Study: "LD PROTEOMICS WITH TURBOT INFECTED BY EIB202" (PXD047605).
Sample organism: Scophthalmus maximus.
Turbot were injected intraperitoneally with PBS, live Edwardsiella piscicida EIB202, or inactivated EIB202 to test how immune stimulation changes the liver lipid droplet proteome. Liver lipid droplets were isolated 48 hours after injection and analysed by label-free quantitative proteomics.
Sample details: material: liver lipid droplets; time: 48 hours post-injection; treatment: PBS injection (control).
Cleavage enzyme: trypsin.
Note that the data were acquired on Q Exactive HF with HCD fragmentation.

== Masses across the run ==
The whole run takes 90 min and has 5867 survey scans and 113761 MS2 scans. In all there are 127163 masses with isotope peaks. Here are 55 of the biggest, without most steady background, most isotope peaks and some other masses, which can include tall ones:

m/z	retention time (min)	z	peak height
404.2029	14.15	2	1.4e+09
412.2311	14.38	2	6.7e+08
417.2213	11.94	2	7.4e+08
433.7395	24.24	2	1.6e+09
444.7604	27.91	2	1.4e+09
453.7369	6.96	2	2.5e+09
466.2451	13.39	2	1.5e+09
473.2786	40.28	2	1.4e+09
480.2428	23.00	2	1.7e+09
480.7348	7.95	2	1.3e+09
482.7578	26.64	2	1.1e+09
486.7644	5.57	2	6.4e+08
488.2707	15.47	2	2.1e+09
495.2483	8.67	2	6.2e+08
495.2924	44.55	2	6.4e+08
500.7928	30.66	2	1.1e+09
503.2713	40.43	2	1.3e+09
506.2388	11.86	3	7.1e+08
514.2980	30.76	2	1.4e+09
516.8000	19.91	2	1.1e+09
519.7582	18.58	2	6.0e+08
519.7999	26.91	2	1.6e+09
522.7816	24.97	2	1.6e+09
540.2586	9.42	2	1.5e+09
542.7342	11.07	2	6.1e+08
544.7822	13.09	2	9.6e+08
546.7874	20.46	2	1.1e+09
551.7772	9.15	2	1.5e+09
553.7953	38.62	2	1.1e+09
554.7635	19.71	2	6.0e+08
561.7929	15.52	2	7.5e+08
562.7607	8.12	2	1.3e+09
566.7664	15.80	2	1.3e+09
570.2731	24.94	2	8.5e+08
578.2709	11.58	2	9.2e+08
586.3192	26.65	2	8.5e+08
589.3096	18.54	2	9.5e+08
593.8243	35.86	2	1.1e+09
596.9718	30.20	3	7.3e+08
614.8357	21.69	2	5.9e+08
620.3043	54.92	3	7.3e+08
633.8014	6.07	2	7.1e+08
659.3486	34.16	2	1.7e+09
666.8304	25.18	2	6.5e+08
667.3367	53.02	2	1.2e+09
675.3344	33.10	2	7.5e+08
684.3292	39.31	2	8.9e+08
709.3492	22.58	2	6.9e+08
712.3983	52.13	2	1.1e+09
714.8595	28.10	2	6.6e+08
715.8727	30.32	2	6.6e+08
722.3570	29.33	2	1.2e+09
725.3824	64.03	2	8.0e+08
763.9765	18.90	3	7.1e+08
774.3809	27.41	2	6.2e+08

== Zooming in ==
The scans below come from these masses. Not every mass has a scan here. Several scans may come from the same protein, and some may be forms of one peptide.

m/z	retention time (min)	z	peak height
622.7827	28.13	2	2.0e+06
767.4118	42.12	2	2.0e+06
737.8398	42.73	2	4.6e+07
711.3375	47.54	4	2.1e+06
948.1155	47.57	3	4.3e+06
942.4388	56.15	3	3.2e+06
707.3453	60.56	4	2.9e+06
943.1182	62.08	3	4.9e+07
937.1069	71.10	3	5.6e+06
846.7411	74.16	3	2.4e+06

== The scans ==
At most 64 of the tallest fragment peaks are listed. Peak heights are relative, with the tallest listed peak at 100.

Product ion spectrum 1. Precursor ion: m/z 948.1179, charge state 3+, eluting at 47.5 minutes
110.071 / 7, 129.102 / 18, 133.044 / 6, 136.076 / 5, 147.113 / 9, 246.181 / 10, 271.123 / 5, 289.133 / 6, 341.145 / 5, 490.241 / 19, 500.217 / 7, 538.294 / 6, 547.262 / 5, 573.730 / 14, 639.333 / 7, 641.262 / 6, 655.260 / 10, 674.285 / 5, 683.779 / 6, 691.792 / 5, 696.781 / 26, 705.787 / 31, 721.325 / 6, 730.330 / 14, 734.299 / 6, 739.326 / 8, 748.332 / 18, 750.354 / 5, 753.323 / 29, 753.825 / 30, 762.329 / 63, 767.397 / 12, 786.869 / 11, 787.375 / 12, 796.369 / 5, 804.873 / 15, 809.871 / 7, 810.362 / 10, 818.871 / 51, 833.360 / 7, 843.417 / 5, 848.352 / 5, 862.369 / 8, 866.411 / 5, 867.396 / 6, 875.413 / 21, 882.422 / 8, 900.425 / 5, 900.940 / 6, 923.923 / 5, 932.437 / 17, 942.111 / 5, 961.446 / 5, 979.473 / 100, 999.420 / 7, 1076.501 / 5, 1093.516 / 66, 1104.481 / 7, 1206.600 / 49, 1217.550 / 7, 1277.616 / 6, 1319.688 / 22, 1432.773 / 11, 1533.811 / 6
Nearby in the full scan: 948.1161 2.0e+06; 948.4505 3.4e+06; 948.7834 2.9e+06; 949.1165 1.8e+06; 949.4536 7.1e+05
Hits:
1. C[Carbamidomethyl]KDDELTHM[Oxidation]YTLILNPDQTYEVK - confident, 99%
Protein: Calreticulin (calr3b, A0A8D3C1W1)
Annotated peaks: imm. H (110.071) | y(1)-H2O+ (129.102) | a(1)+ (133.044) | imm. Y (136.076) | y(1)+ (147.113) | y(2)+ (246.181) | b(2)-H2O+ (271.123) | b(2)+ (289.133) | internal-PDQ (341.145) | y(8)++ (490.241) | b(8)++ (500.217) | y(9)++ (547.262) | b(9)++ (573.730) | y(5)+ (639.333) | b(10)++ (655.260) | b(11)-H2O++ (696.781) | b(11)++ (705.787) | internal-PDQTYE (734.299) | b(12)-H2O++ (753.323) | b(12)-H2O++ isotope (753.825) | b(12)++ (762.329) | y(6)+ (767.397) | b(13)-H2O++ (809.871) | b(13)-NH3++ (810.362) | b(13)++ (818.871) | b(7)+ (862.369) | b(14)-H2O++ (866.411) | b(14)++ (875.413) | y(7)+ (882.422) | b(15)-NH3++ (923.923) | b(15)++ (932.437) | precursor-H2O+++ (942.111) | y(8)+ (979.473) | b(8)+ (999.420) | y(9)+ (1093.516) | y(10)+ (1206.600) | y(21)++ (1277.616) | y(11)+ (1319.688) | y(12)+ (1432.773) | y(13)+ (1533.811)

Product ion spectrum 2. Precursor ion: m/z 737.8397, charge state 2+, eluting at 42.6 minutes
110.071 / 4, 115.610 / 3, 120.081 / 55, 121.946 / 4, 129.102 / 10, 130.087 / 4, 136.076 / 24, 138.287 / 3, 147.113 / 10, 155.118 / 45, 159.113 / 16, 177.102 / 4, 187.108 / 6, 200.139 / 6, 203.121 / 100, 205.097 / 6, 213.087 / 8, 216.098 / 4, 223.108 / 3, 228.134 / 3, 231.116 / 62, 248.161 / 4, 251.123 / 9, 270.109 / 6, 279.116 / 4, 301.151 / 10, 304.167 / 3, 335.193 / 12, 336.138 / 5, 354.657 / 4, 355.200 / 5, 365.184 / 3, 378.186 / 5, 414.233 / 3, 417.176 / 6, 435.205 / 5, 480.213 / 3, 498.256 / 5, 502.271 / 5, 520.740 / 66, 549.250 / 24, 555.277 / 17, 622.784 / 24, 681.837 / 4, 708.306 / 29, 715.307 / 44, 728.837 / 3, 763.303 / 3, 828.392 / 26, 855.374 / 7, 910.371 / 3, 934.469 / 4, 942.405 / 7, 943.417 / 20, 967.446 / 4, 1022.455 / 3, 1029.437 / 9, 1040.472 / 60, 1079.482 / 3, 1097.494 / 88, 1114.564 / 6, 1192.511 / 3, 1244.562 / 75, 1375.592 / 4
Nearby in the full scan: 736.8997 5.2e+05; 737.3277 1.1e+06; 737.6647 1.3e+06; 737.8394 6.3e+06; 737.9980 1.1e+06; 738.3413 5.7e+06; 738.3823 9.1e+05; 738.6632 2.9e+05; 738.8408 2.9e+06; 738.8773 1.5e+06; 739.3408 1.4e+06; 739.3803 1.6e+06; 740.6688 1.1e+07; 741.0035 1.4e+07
Hits:
1. VMFGPDIC[Carbamidomethyl]GYSTK - confident, 99%
Protein: Calreticulin (calr3b, A0A8D3C1W1)
Annotated peaks: imm. F (120.081) | y(1)-H2O+ (129.102) | y(1)-NH3+ (130.087) | imm. Y (136.076) | y(1)+ (147.113) | internal-FG-CO (177.102) | a(2)+ (203.121) | internal-FG (205.097) | internal-PD (213.087) | b(2)+ (231.116) | y(2)+ (248.161) | internal-MF-CO (251.123) | internal-GPD (270.109) | internal-MF (279.116) | y(3)+ (335.193) | internal-MFG (336.138) | b(3)+ (378.186) | internal-FGPD (417.176) | b(4)+ (435.205) | y(4)+ (498.256) | y(9)++ (520.740) | y(10)++ (549.250) | y(5)+ (555.277) | y(11)++ (622.784) | y(6)+ (715.307) | precursor-H2O++ (728.837) | y(7)+ (828.392) | y(8)+ (943.417) | y(9)-H2O+ (1022.455) | y(9)+ (1040.472) | y(10)-H2O+ (1079.482) | y(10)+ (1097.494) | y(11)+ (1244.562) | y(12)+ (1375.592)

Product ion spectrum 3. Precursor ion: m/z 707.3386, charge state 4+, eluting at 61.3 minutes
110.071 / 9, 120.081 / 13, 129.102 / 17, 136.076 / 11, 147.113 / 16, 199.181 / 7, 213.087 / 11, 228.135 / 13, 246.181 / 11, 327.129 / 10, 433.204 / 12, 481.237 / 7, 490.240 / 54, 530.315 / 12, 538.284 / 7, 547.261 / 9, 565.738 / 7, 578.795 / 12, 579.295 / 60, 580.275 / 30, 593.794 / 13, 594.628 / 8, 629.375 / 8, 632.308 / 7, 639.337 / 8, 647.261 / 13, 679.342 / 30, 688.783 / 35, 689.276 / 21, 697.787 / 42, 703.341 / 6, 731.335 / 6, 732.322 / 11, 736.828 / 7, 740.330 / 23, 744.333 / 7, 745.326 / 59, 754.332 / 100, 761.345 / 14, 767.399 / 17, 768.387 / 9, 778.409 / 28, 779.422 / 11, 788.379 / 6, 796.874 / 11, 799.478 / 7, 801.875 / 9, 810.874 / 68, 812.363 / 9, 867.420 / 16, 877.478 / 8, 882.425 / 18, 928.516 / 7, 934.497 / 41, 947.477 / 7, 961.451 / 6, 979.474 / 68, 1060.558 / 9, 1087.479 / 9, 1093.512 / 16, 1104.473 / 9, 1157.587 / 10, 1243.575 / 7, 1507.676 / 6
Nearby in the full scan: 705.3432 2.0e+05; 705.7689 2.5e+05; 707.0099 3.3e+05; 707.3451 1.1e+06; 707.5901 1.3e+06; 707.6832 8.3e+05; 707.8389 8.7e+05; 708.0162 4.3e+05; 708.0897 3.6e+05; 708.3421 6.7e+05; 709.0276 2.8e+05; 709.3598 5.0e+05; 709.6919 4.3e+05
Compared with scan 1, the neutral mass is about 16.01 Da lighter. Recurring here: that scan's y(2)+, y(5)+, y(6)+, y(7)+, y(8)+, y(8)++, y(9)+ and y(9)++. Moved by the same mass, divided by the ion's charge: that scan's b(9)++ to 565.738, b(10)++ to 647.261, b(11)++ to 697.787, b(12)++ to 754.332, b(13)++ to 810.874.
Hits:
1. C[Carbamidomethyl]KDDELTHMYTLILNPDQTYEVK - confident, 99%
Protein: Calreticulin (calr3b, A0A8D3C1W1)
Annotated peaks: imm. H (110.071) | y(1)-H2O+ (129.102) | imm. Y (136.076) | y(1)+ (147.113) | internal-PD (213.087) | internal-LN (228.135) | y(2)+ (246.181) | internal-NPD (327.129) | y(7)-NH3++ (433.204) | y(8)-H2O++ (481.237) | y(8)++ (490.240) | y(4)+ (538.284) | y(9)++ (547.261) | b(9)++ (565.738) | y(5)+ (639.337) | b(10)++ (647.261) | b(11)-H2O++ (688.783) | b(11)-NH3++ (689.276) | b(11)++ (697.787) | b(12)-H2O++ (745.326) | b(12)++ (754.332) | y(6)+ (767.399) | b(13)-H2O++ (801.875) | b(13)++ (810.874) | b(14)++ (867.420) | y(7)+ (882.425) | y(8)-H2O+ (961.451) | y(8)+ (979.474) | y(9)+ (1093.512) | b(12)+ (1507.676)
Probable second peptide in the scan: GM[Oxidation]SLNLEPDNVGVVVFGNDK, 3+, precursor 707.35. Ions: y(5)+ (580.275) | b(6)+ (632.308) | y(6)+ (679.342) | b(7)+ (761.345) | y(7)+ (778.409) | y(8)+ (877.478) | y(9)+ (934.497) | b(10)+ (1087.479)

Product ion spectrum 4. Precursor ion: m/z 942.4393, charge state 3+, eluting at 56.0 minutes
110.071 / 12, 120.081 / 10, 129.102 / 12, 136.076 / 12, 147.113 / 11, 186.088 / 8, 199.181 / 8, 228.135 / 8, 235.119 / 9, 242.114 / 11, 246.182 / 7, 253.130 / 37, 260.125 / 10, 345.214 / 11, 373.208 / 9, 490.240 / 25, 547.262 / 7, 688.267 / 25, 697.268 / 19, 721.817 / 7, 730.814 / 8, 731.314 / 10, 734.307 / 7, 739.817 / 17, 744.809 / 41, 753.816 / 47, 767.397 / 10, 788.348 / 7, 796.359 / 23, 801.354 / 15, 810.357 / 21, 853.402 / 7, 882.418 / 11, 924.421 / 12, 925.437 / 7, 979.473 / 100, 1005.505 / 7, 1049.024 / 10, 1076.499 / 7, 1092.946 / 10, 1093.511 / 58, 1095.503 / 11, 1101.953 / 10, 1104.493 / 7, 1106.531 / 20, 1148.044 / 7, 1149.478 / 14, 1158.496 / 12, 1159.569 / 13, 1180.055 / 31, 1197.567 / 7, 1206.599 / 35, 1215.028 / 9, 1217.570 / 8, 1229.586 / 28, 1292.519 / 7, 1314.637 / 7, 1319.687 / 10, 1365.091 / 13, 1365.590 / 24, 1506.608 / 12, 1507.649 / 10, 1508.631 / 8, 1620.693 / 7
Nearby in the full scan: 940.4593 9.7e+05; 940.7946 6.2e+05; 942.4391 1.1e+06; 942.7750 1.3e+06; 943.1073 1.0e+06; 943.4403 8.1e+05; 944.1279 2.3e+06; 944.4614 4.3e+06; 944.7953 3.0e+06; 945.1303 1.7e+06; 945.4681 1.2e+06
Hits:
1. C[Pyro-carbamidomethyl]KDDELTHM[Oxidation]YTLILNPDQTYEVK - unlikely, 35%
Protein: Calreticulin (calr3b, A0A8D3C1W1), if the peptide is right
Annotated peaks: imm. H (110.071) | y(1)-H2O+ (129.102) | imm. Y (136.076) | y(1)+ (147.113) | internal-LN (228.135) | y(2)+ (246.182) | y(8)++ (490.240) | y(9)++ (547.262) | b(11)-H2O++ (688.267) | b(11)++ (697.268) | b(12)-H2O++ (744.809) | b(12)++ (753.816) | y(6)+ (767.397) | b(13)-H2O++ (801.354) | b(13)++ (810.357) | y(7)+ (882.418) | y(8)+ (979.473) | y(9)-NH3+ (1076.499) | y(9)+ (1093.511) | y(10)+ (1206.599) | y(11)+ (1319.687)

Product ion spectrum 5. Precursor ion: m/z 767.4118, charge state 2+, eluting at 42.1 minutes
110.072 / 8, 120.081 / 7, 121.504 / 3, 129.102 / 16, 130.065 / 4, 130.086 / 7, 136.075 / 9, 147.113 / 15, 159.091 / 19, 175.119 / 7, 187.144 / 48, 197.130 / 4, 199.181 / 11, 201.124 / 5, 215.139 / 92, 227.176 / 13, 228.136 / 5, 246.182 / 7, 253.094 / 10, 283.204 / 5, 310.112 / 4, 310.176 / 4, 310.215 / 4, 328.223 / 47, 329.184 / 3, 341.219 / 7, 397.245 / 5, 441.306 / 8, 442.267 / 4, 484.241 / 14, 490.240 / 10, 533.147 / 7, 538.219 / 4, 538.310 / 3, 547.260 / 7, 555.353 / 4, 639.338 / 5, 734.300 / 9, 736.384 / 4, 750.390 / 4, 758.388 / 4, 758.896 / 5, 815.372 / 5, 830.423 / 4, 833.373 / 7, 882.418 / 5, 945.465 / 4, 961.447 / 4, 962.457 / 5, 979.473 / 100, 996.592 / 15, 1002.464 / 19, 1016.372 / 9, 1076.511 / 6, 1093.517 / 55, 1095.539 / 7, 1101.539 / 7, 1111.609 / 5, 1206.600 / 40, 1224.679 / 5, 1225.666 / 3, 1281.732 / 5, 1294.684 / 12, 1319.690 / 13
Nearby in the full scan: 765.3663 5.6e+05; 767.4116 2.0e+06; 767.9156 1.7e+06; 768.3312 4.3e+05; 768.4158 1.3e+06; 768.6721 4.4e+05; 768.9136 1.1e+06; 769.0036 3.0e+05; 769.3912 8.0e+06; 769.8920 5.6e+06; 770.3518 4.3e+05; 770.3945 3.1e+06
Compared with scan 3, this peptide measures about 1292.52 Da lighter. The peaks in common include that scan's y(1)+, y(2)+, y(5)+, y(7)+, y(8)+, y(8)++, y(9)+ and y(9)++.
Hits:
1. TLILNPDQTYEVK - confident, 99%
Protein: Calreticulin (calr3b, A0A8D3C1W1)
Annotated peaks: y(1)-H2O+ (129.102) | y(1)-NH3+ (130.086) | imm. Y (136.075) | y(1)+ (147.113) | a(2)+ (187.144) | b(2)-H2O+ (197.130) | internal-LI-CO (199.181) | b(2)+ (215.139) | internal-LI (227.176) | internal-LN (228.136) | y(2)+ (246.182) | b(3)-H2O+ (310.215) | b(3)+ (328.223) | internal-ILN (341.219) | b(4)+ (441.306) | y(8)++ (490.240) | y(9)++ (547.260) | b(5)+ (555.353) | y(5)+ (639.338) | internal-PDQTYE (734.300) | precursor-NH3++ (758.896) | y(7)+ (882.418) | y(8)+ (979.473) | y(9)+ (1093.517) | y(10)+ (1206.600) | y(11)+ (1319.690)

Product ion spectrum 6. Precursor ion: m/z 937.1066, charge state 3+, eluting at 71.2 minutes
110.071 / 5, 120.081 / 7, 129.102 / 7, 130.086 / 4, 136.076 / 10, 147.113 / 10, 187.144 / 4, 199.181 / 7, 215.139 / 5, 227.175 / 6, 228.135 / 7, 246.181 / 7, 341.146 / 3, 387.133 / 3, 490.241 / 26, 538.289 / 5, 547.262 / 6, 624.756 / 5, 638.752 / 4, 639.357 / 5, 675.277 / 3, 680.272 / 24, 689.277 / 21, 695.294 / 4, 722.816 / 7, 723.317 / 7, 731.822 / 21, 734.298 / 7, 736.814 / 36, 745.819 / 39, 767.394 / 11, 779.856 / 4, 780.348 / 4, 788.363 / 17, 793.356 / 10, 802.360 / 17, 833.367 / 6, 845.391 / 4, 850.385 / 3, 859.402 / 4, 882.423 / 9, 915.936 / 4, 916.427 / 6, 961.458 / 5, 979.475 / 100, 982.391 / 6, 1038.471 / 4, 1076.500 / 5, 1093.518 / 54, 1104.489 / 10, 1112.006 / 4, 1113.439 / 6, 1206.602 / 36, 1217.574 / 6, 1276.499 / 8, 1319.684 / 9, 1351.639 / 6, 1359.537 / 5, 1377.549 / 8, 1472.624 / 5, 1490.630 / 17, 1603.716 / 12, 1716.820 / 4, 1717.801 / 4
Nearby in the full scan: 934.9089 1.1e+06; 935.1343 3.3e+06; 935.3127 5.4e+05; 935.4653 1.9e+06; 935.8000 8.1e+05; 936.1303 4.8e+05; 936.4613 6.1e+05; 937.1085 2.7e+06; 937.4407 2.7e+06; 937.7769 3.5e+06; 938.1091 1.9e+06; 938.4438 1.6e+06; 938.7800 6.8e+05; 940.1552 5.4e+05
Compared with scan 3, the neutral mass is about 17.03 Da lighter. Shared peaks include that scan's y(2)+, y(4)+, y(6)+, y(7)+, y(8)+, y(8)++, y(9)+ and y(9)++. Shifted by that mass, divided by the ion's charge: scan 3's b(10)++ to 638.752, b(11)++ to 689.277, b(12)+ to 1490.630, b(12)++ to 745.819, b(13)++ to 802.360.
Hits:
1. C[Pyro-carbamidomethyl]KDDELTHMYTLILNPDQTYEVK - likely, 70%
Protein: Calreticulin (calr3b, A0A8D3C1W1), if the peptide is right
Annotated peaks: imm. H (110.071) | y(1)-H2O+ (129.102) | y(1)-NH3+ (130.086) | imm. Y (136.076) | y(1)+ (147.113) | internal-LT-CO (187.144) | internal-LI-CO (199.181) | internal-LT (215.139) | internal-LI (227.175) | internal-LN (228.135) | y(2)+ (246.181) | internal-PDQ (341.146) | b(3)+ (387.133) | y(8)++ (490.241) | y(4)+ (538.289) | y(9)++ (547.262) | b(10)++ (638.752) | b(11)-H2O++ (680.272) | b(11)++ (689.277) | internal-PDQTYE (734.298) | b(12)-H2O++ (736.814) | b(12)++ (745.819) | y(6)+ (767.394) | b(13)-H2O++ (793.356) | b(13)++ (802.360) | b(14)-NH3++ (850.385) | y(7)+ (882.423) | y(8)-H2O+ (961.458) | y(8)+ (979.475) | b(8)+ (982.391) | y(9)-NH3+ (1076.500) | y(9)+ (1093.518) | b(9)+ (1113.439) | y(10)+ (1206.602) | b(10)+ (1276.499) | y(11)+ (1319.684) | b(11)-H2O+ (1359.537) | b(11)+ (1377.549) | b(12)-H2O+ (1472.624) | b(12)+ (1490.630) | b(13)+ (1603.716)

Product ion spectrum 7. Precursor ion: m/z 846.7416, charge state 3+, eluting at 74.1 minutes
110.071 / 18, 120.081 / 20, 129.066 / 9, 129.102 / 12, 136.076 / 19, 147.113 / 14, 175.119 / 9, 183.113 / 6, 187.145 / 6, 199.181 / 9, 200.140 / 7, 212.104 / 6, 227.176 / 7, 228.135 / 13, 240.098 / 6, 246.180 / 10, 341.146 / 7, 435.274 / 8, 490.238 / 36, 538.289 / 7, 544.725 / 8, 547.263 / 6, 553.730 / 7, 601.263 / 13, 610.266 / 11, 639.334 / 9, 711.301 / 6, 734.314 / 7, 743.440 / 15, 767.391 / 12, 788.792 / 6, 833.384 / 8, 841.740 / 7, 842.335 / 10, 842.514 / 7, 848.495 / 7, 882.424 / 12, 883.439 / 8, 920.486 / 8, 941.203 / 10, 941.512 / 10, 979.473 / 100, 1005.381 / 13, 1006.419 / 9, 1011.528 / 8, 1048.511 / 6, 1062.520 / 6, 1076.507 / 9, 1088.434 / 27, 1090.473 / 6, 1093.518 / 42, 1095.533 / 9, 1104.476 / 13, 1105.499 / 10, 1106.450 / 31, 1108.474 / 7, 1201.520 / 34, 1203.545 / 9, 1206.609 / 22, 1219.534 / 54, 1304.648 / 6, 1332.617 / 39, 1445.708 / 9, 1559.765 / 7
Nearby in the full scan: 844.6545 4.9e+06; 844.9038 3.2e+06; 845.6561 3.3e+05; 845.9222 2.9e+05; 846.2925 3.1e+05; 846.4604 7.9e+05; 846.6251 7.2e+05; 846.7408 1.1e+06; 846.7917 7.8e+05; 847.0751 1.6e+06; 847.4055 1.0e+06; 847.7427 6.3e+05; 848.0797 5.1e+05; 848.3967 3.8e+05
Compared with scan 3, the neutral mass is about 288.12 Da lighter. Shared peaks include scan 3's y(4)+, y(5)+, y(6)+, y(7)+, y(8)+, y(8)++, y(9)+ and y(9)++. Shifted by that mass, divided by the ion's charge: that scan's b(11)++ to 553.730 (b(9)++ here), b(12)+ to 1219.534 (b(10)+ here), b(12)++ to 610.266 (b(10)++ here).
Hits:
1. DDELTHMYTLILNPDQTYEVK - confident, 99%
Protein: Calreticulin (calr3b, A0A8D3C1W1)
Annotated peaks: imm. H (110.071) | y(1)-H2O+ (129.102) | imm. Y (136.076) | y(1)+ (147.113) | internal-LI-CO (199.181) | internal-LN-CO (200.140) | internal-NP (212.104) | internal-LI (227.176) | internal-LN (228.135) | y(2)+ (246.180) | internal-PDQ (341.146) | y(8)++ (490.238) | y(4)+ (538.289) | b(9)-H2O++ (544.725) | y(9)++ (547.263) | b(9)++ (553.730) | b(10)-H2O++ (601.263) | b(10)++ (610.266) | y(5)+ (639.334) | b(6)+ (711.301) | y(6)+ (767.391) | b(7)+ (842.335) | y(7)+ (882.424) | y(8)+ (979.473) | b(8)+ (1005.381) | y(9)-NH3+ (1076.507) | b(9)-H2O+ (1088.434) | y(9)+ (1093.518) | b(9)+ (1106.450) | b(10)-H2O+ (1201.520) | y(10)+ (1206.609) | b(10)+ (1219.534) | b(11)+ (1332.617) | b(12)+ (1445.708) | b(13)+ (1559.765)

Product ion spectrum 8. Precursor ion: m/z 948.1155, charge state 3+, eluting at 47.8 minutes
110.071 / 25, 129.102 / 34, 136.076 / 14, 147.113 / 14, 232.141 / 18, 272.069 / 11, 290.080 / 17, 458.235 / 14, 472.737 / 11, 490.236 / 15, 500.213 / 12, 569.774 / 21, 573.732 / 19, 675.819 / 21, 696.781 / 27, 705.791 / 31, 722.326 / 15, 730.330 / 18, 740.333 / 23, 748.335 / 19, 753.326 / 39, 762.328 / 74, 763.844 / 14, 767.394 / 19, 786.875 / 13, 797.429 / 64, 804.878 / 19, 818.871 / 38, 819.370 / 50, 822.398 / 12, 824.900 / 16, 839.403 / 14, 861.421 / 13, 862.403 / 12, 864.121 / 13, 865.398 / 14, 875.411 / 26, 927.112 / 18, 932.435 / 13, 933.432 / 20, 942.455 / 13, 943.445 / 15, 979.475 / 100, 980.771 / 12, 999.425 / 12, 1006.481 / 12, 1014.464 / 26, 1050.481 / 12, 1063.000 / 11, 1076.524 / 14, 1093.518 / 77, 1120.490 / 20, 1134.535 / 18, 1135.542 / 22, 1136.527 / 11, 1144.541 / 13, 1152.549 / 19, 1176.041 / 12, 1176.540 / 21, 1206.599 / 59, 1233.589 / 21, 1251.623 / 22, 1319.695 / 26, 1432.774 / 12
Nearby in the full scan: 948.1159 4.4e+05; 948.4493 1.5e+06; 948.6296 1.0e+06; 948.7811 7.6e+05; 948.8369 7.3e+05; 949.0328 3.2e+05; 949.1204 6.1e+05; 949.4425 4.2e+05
Same precursor as scan 1 and at about the same time. Shared peaks include scan 1's y(1)+, y(6)+, y(8)+, y(8)++, y(9)+, y(10)+, y(11)+ and y(12)+.
Hits:
1. C[Carbamidomethyl]KDDELTHM[Oxidation]YTLILNPDQTYEVK - probable, 90%
Protein: Calreticulin (calr3b, A0A8D3C1W1)
Annotated peaks: imm. H (110.071) | y(1)-H2O+ (129.102) | imm. Y (136.076) | y(1)+ (147.113) | y(8)++ (490.236) | b(8)++ (500.213) | b(9)++ (573.732) | b(11)-H2O++ (696.781) | b(11)++ (705.791) | b(12)-H2O++ (753.326) | b(12)++ (762.328) | y(6)+ (767.394) | b(13)++ (818.871) | b(13)++ isotope (819.370) | y(7)-NH3+ (865.398) | b(14)++ (875.411) | b(15)++ (932.435) | y(8)+ (979.475) | b(8)+ (999.425) | y(9)+ (1093.518) | y(10)+ (1206.599) | y(11)+ (1319.695) | y(12)+ (1432.774)

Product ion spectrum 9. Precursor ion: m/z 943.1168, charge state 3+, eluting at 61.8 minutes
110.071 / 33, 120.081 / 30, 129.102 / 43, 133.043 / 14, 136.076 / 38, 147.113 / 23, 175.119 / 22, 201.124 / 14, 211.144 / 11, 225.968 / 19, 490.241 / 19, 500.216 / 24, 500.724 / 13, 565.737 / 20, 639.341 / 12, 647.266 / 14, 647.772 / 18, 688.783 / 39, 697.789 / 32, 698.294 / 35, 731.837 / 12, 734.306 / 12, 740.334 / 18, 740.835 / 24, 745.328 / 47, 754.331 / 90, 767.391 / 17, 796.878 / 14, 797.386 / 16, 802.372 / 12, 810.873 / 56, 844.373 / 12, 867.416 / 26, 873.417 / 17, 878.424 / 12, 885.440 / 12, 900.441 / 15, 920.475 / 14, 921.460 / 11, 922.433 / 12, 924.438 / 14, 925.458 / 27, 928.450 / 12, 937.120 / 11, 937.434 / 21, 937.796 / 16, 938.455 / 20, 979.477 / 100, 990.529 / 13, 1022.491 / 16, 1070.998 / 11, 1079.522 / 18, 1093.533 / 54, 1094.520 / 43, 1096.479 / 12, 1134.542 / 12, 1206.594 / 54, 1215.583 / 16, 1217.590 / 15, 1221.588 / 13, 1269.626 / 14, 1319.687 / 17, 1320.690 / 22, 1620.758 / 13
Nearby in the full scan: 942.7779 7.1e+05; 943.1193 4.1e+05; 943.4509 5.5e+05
Hits:
1. C[Carbamidomethyl]KDDELTHMYTLILNPDQTYEVK selected as M+1 - confident, 99%
Protein: Calreticulin (calr3b, A0A8D3C1W1)
Annotated peaks: imm. H (110.071) | y(1)-H2O+ (129.102) | a(1)+ (133.043) | imm. Y (136.076) | y(1)+ (147.113) | y(8)++ (490.241) | b(8)++ (500.216) | b(9)++ (565.737) | y(5)+ (639.341) | b(10)++ (647.266) | b(10)++ isotope (647.772) | b(11)-H2O++ (688.783) | b(11)++ (697.789) | b(11)++ isotope (698.294) | internal-PDQTYE (734.306) | b(12)-H2O++ (745.328) | b(12)++ (754.331) | y(6)+ (767.391) | b(13)-NH3++ (802.372) | b(13)++ (810.873) | b(14)++ (867.416) | b(15)++ (924.438) | precursor-NH3+++ (937.120) | y(8)+ (979.477) | y(9)+ (1093.533) | b(18)++ (1094.520) | y(10)+ (1206.594) | y(21)++ (1269.626) | y(11)+ (1319.687) | y(11)+ isotope (1320.690) | b(13)+ (1620.758)

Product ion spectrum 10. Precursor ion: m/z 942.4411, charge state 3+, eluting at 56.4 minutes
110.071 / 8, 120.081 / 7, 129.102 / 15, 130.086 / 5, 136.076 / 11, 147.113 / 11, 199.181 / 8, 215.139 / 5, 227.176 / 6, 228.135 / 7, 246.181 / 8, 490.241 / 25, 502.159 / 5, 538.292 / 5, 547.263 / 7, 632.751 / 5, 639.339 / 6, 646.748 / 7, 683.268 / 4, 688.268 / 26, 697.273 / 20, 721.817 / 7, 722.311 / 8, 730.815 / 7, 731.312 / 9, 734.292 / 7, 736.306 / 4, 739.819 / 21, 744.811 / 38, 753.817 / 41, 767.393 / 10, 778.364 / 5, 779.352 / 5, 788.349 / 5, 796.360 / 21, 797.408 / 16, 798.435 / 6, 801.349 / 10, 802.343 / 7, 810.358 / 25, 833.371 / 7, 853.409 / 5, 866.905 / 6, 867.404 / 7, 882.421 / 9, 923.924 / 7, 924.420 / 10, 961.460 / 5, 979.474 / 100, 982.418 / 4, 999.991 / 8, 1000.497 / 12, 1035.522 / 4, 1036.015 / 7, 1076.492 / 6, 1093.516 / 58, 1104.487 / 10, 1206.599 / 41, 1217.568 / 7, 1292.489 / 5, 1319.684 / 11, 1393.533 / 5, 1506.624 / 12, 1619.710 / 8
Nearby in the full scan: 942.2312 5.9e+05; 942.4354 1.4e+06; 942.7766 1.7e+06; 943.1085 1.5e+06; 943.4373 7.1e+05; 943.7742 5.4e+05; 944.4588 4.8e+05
Compared with scan 8, the neutral mass is about 17.02 Da lighter. The peaks in common include that scan's y(1)+, y(6)+, y(8)+, y(8)++, y(9)+, y(10)+ and y(11)+. Shifted by that mass, divided by the ion's charge: scan 8's b(11)++ to 697.273, b(12)++ to 753.817, b(13)++ to 810.358, b(14)++ to 866.905, b(15)++ to 923.924.
Hits:
1. C[Pyro-carbamidomethyl]KDDELTHM[Oxidation]YTLILNPDQTYEVK - likely, 70%
Protein: Calreticulin (calr3b, A0A8D3C1W1), if the peptide is right
Annotated peaks: imm. H (110.071) | y(1)-H2O+ (129.102) | y(1)-NH3+ (130.086) | imm. Y (136.076) | y(1)+ (147.113) | internal-LI-CO (199.181) | internal-LT (215.139) | internal-LI (227.176) | internal-LN (228.135) | y(2)+ (246.181) | y(8)++ (490.241) | b(4)+ (502.159) | y(4)+ (538.292) | y(9)++ (547.263) | y(5)+ (639.339) | b(10)++ (646.748) | b(11)-H2O++ (688.268) | b(11)++ (697.273) | b(12)-H2O++ (744.811) | b(12)++ (753.817) | y(6)+ (767.393) | b(13)-H2O++ (801.349) | b(13)++ (810.358) | b(14)++ (866.905) | b(14)++ isotope (867.404) | y(7)+ (882.421) | b(15)++ (923.924) | b(15)++ isotope (924.420) | y(8)-H2O+ (961.460) | y(8)+ (979.474) | y(9)-NH3+ (1076.492) | y(9)+ (1093.516) | y(10)+ (1206.599) | b(10)+ (1292.489) | y(11)+ (1319.684) | b(11)+ (1393.533) | b(12)+ (1506.624) | b(13)+ (1619.710)

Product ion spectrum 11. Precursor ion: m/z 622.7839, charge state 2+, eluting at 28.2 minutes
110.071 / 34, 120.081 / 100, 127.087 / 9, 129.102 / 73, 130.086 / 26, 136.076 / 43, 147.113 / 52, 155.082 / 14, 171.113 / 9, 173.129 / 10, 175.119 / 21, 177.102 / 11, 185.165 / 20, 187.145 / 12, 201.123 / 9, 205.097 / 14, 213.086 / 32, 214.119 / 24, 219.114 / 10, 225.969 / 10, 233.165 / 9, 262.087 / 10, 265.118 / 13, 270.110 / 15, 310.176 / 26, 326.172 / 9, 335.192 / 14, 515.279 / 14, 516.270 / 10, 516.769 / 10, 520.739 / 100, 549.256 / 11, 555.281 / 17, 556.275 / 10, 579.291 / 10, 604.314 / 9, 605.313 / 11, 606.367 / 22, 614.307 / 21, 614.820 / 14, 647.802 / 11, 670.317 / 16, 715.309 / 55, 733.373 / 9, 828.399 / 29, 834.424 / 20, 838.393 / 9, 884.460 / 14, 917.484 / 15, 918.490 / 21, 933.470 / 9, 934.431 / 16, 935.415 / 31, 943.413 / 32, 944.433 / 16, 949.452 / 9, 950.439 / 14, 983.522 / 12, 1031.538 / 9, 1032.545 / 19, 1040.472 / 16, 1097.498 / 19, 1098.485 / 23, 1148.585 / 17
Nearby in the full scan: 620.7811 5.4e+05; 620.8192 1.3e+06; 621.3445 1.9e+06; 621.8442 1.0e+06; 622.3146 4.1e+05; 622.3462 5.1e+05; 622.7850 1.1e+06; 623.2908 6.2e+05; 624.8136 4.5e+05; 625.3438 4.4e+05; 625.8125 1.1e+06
Compared with scan 2, the neutral mass is about 230.11 Da lighter. The peaks in common include that scan's y(5)+, y(6)+, y(7)+, y(8)+, y(9)+, y(9)++, y(10)+ and y(10)++. Shifted by that mass: scan 2's b(4)+ to 205.097 (b(2)+ here).
Hits:
1. FGPDIC[Carbamidomethyl]GYSTK - confident, 99%
Protein: Calreticulin (calr3b, A0A8D3C1W1)
Annotated peaks: imm. F (120.081) | internal-GP-CO (127.087) | y(1)-H2O+ (129.102) | y(1)-NH3+ (130.086) | imm. Y (136.076) | y(1)+ (147.113) | internal-GP (155.082) | a(2)+ (177.102) | b(2)+ (205.097) | internal-PD (213.086) | internal-GPD (270.110) | internal-PDI (326.172) | y(3)+ (335.192) | y(9)++ (520.739) | y(10)++ (549.256) | y(5)+ (555.281) | y(6)+ (715.309) | y(7)+ (828.399) | y(8)+ (943.413) | y(9)+ (1040.472) | y(10)+ (1097.498)

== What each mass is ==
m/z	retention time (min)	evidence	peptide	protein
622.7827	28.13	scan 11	FGPDIC[Carbamidomethyl]GYSTK	calr3b
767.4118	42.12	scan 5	TLILNPDQTYEVK	calr3b
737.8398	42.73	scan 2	VMFGPDIC[Carbamidomethyl]GYSTK	calr3b
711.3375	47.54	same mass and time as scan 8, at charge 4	C[Carbamidomethyl]KDDELTHM[Oxidation]YTLILNPDQTYEVK	calr3b
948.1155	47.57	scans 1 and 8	C[Carbamidomethyl]KDDELTHM[Oxidation]YTLILNPDQTYEVK	calr3b
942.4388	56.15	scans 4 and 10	C[Pyro-carbamidomethyl]KDDELTHM[Oxidation]YTLILNPDQTYEVK (uncertain)	calr3b, if the peptide is right
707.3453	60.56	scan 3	C[Carbamidomethyl]KDDELTHMYTLILNPDQTYEVK	calr3b
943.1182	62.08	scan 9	C[Carbamidomethyl]KDDELTHMYTLILNPDQTYEVK selected as M+1	calr3b
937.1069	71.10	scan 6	C[Pyro-carbamidomethyl]KDDELTHMYTLILNPDQTYEVK (uncertain)	calr3b, if the peptide is right
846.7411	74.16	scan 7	DDELTHMYTLILNPDQTYEVK	calr3b

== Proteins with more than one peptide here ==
- Scans 1, 2, 3, 5, 7, 8, 9 and 11: 5 peptides of Calreticulin (calr3b, A0A8D3C1W1). These scans cover residues 133-145 and 166-188 of its 424 residues. Scans 4, 6 and 10 may belong here too.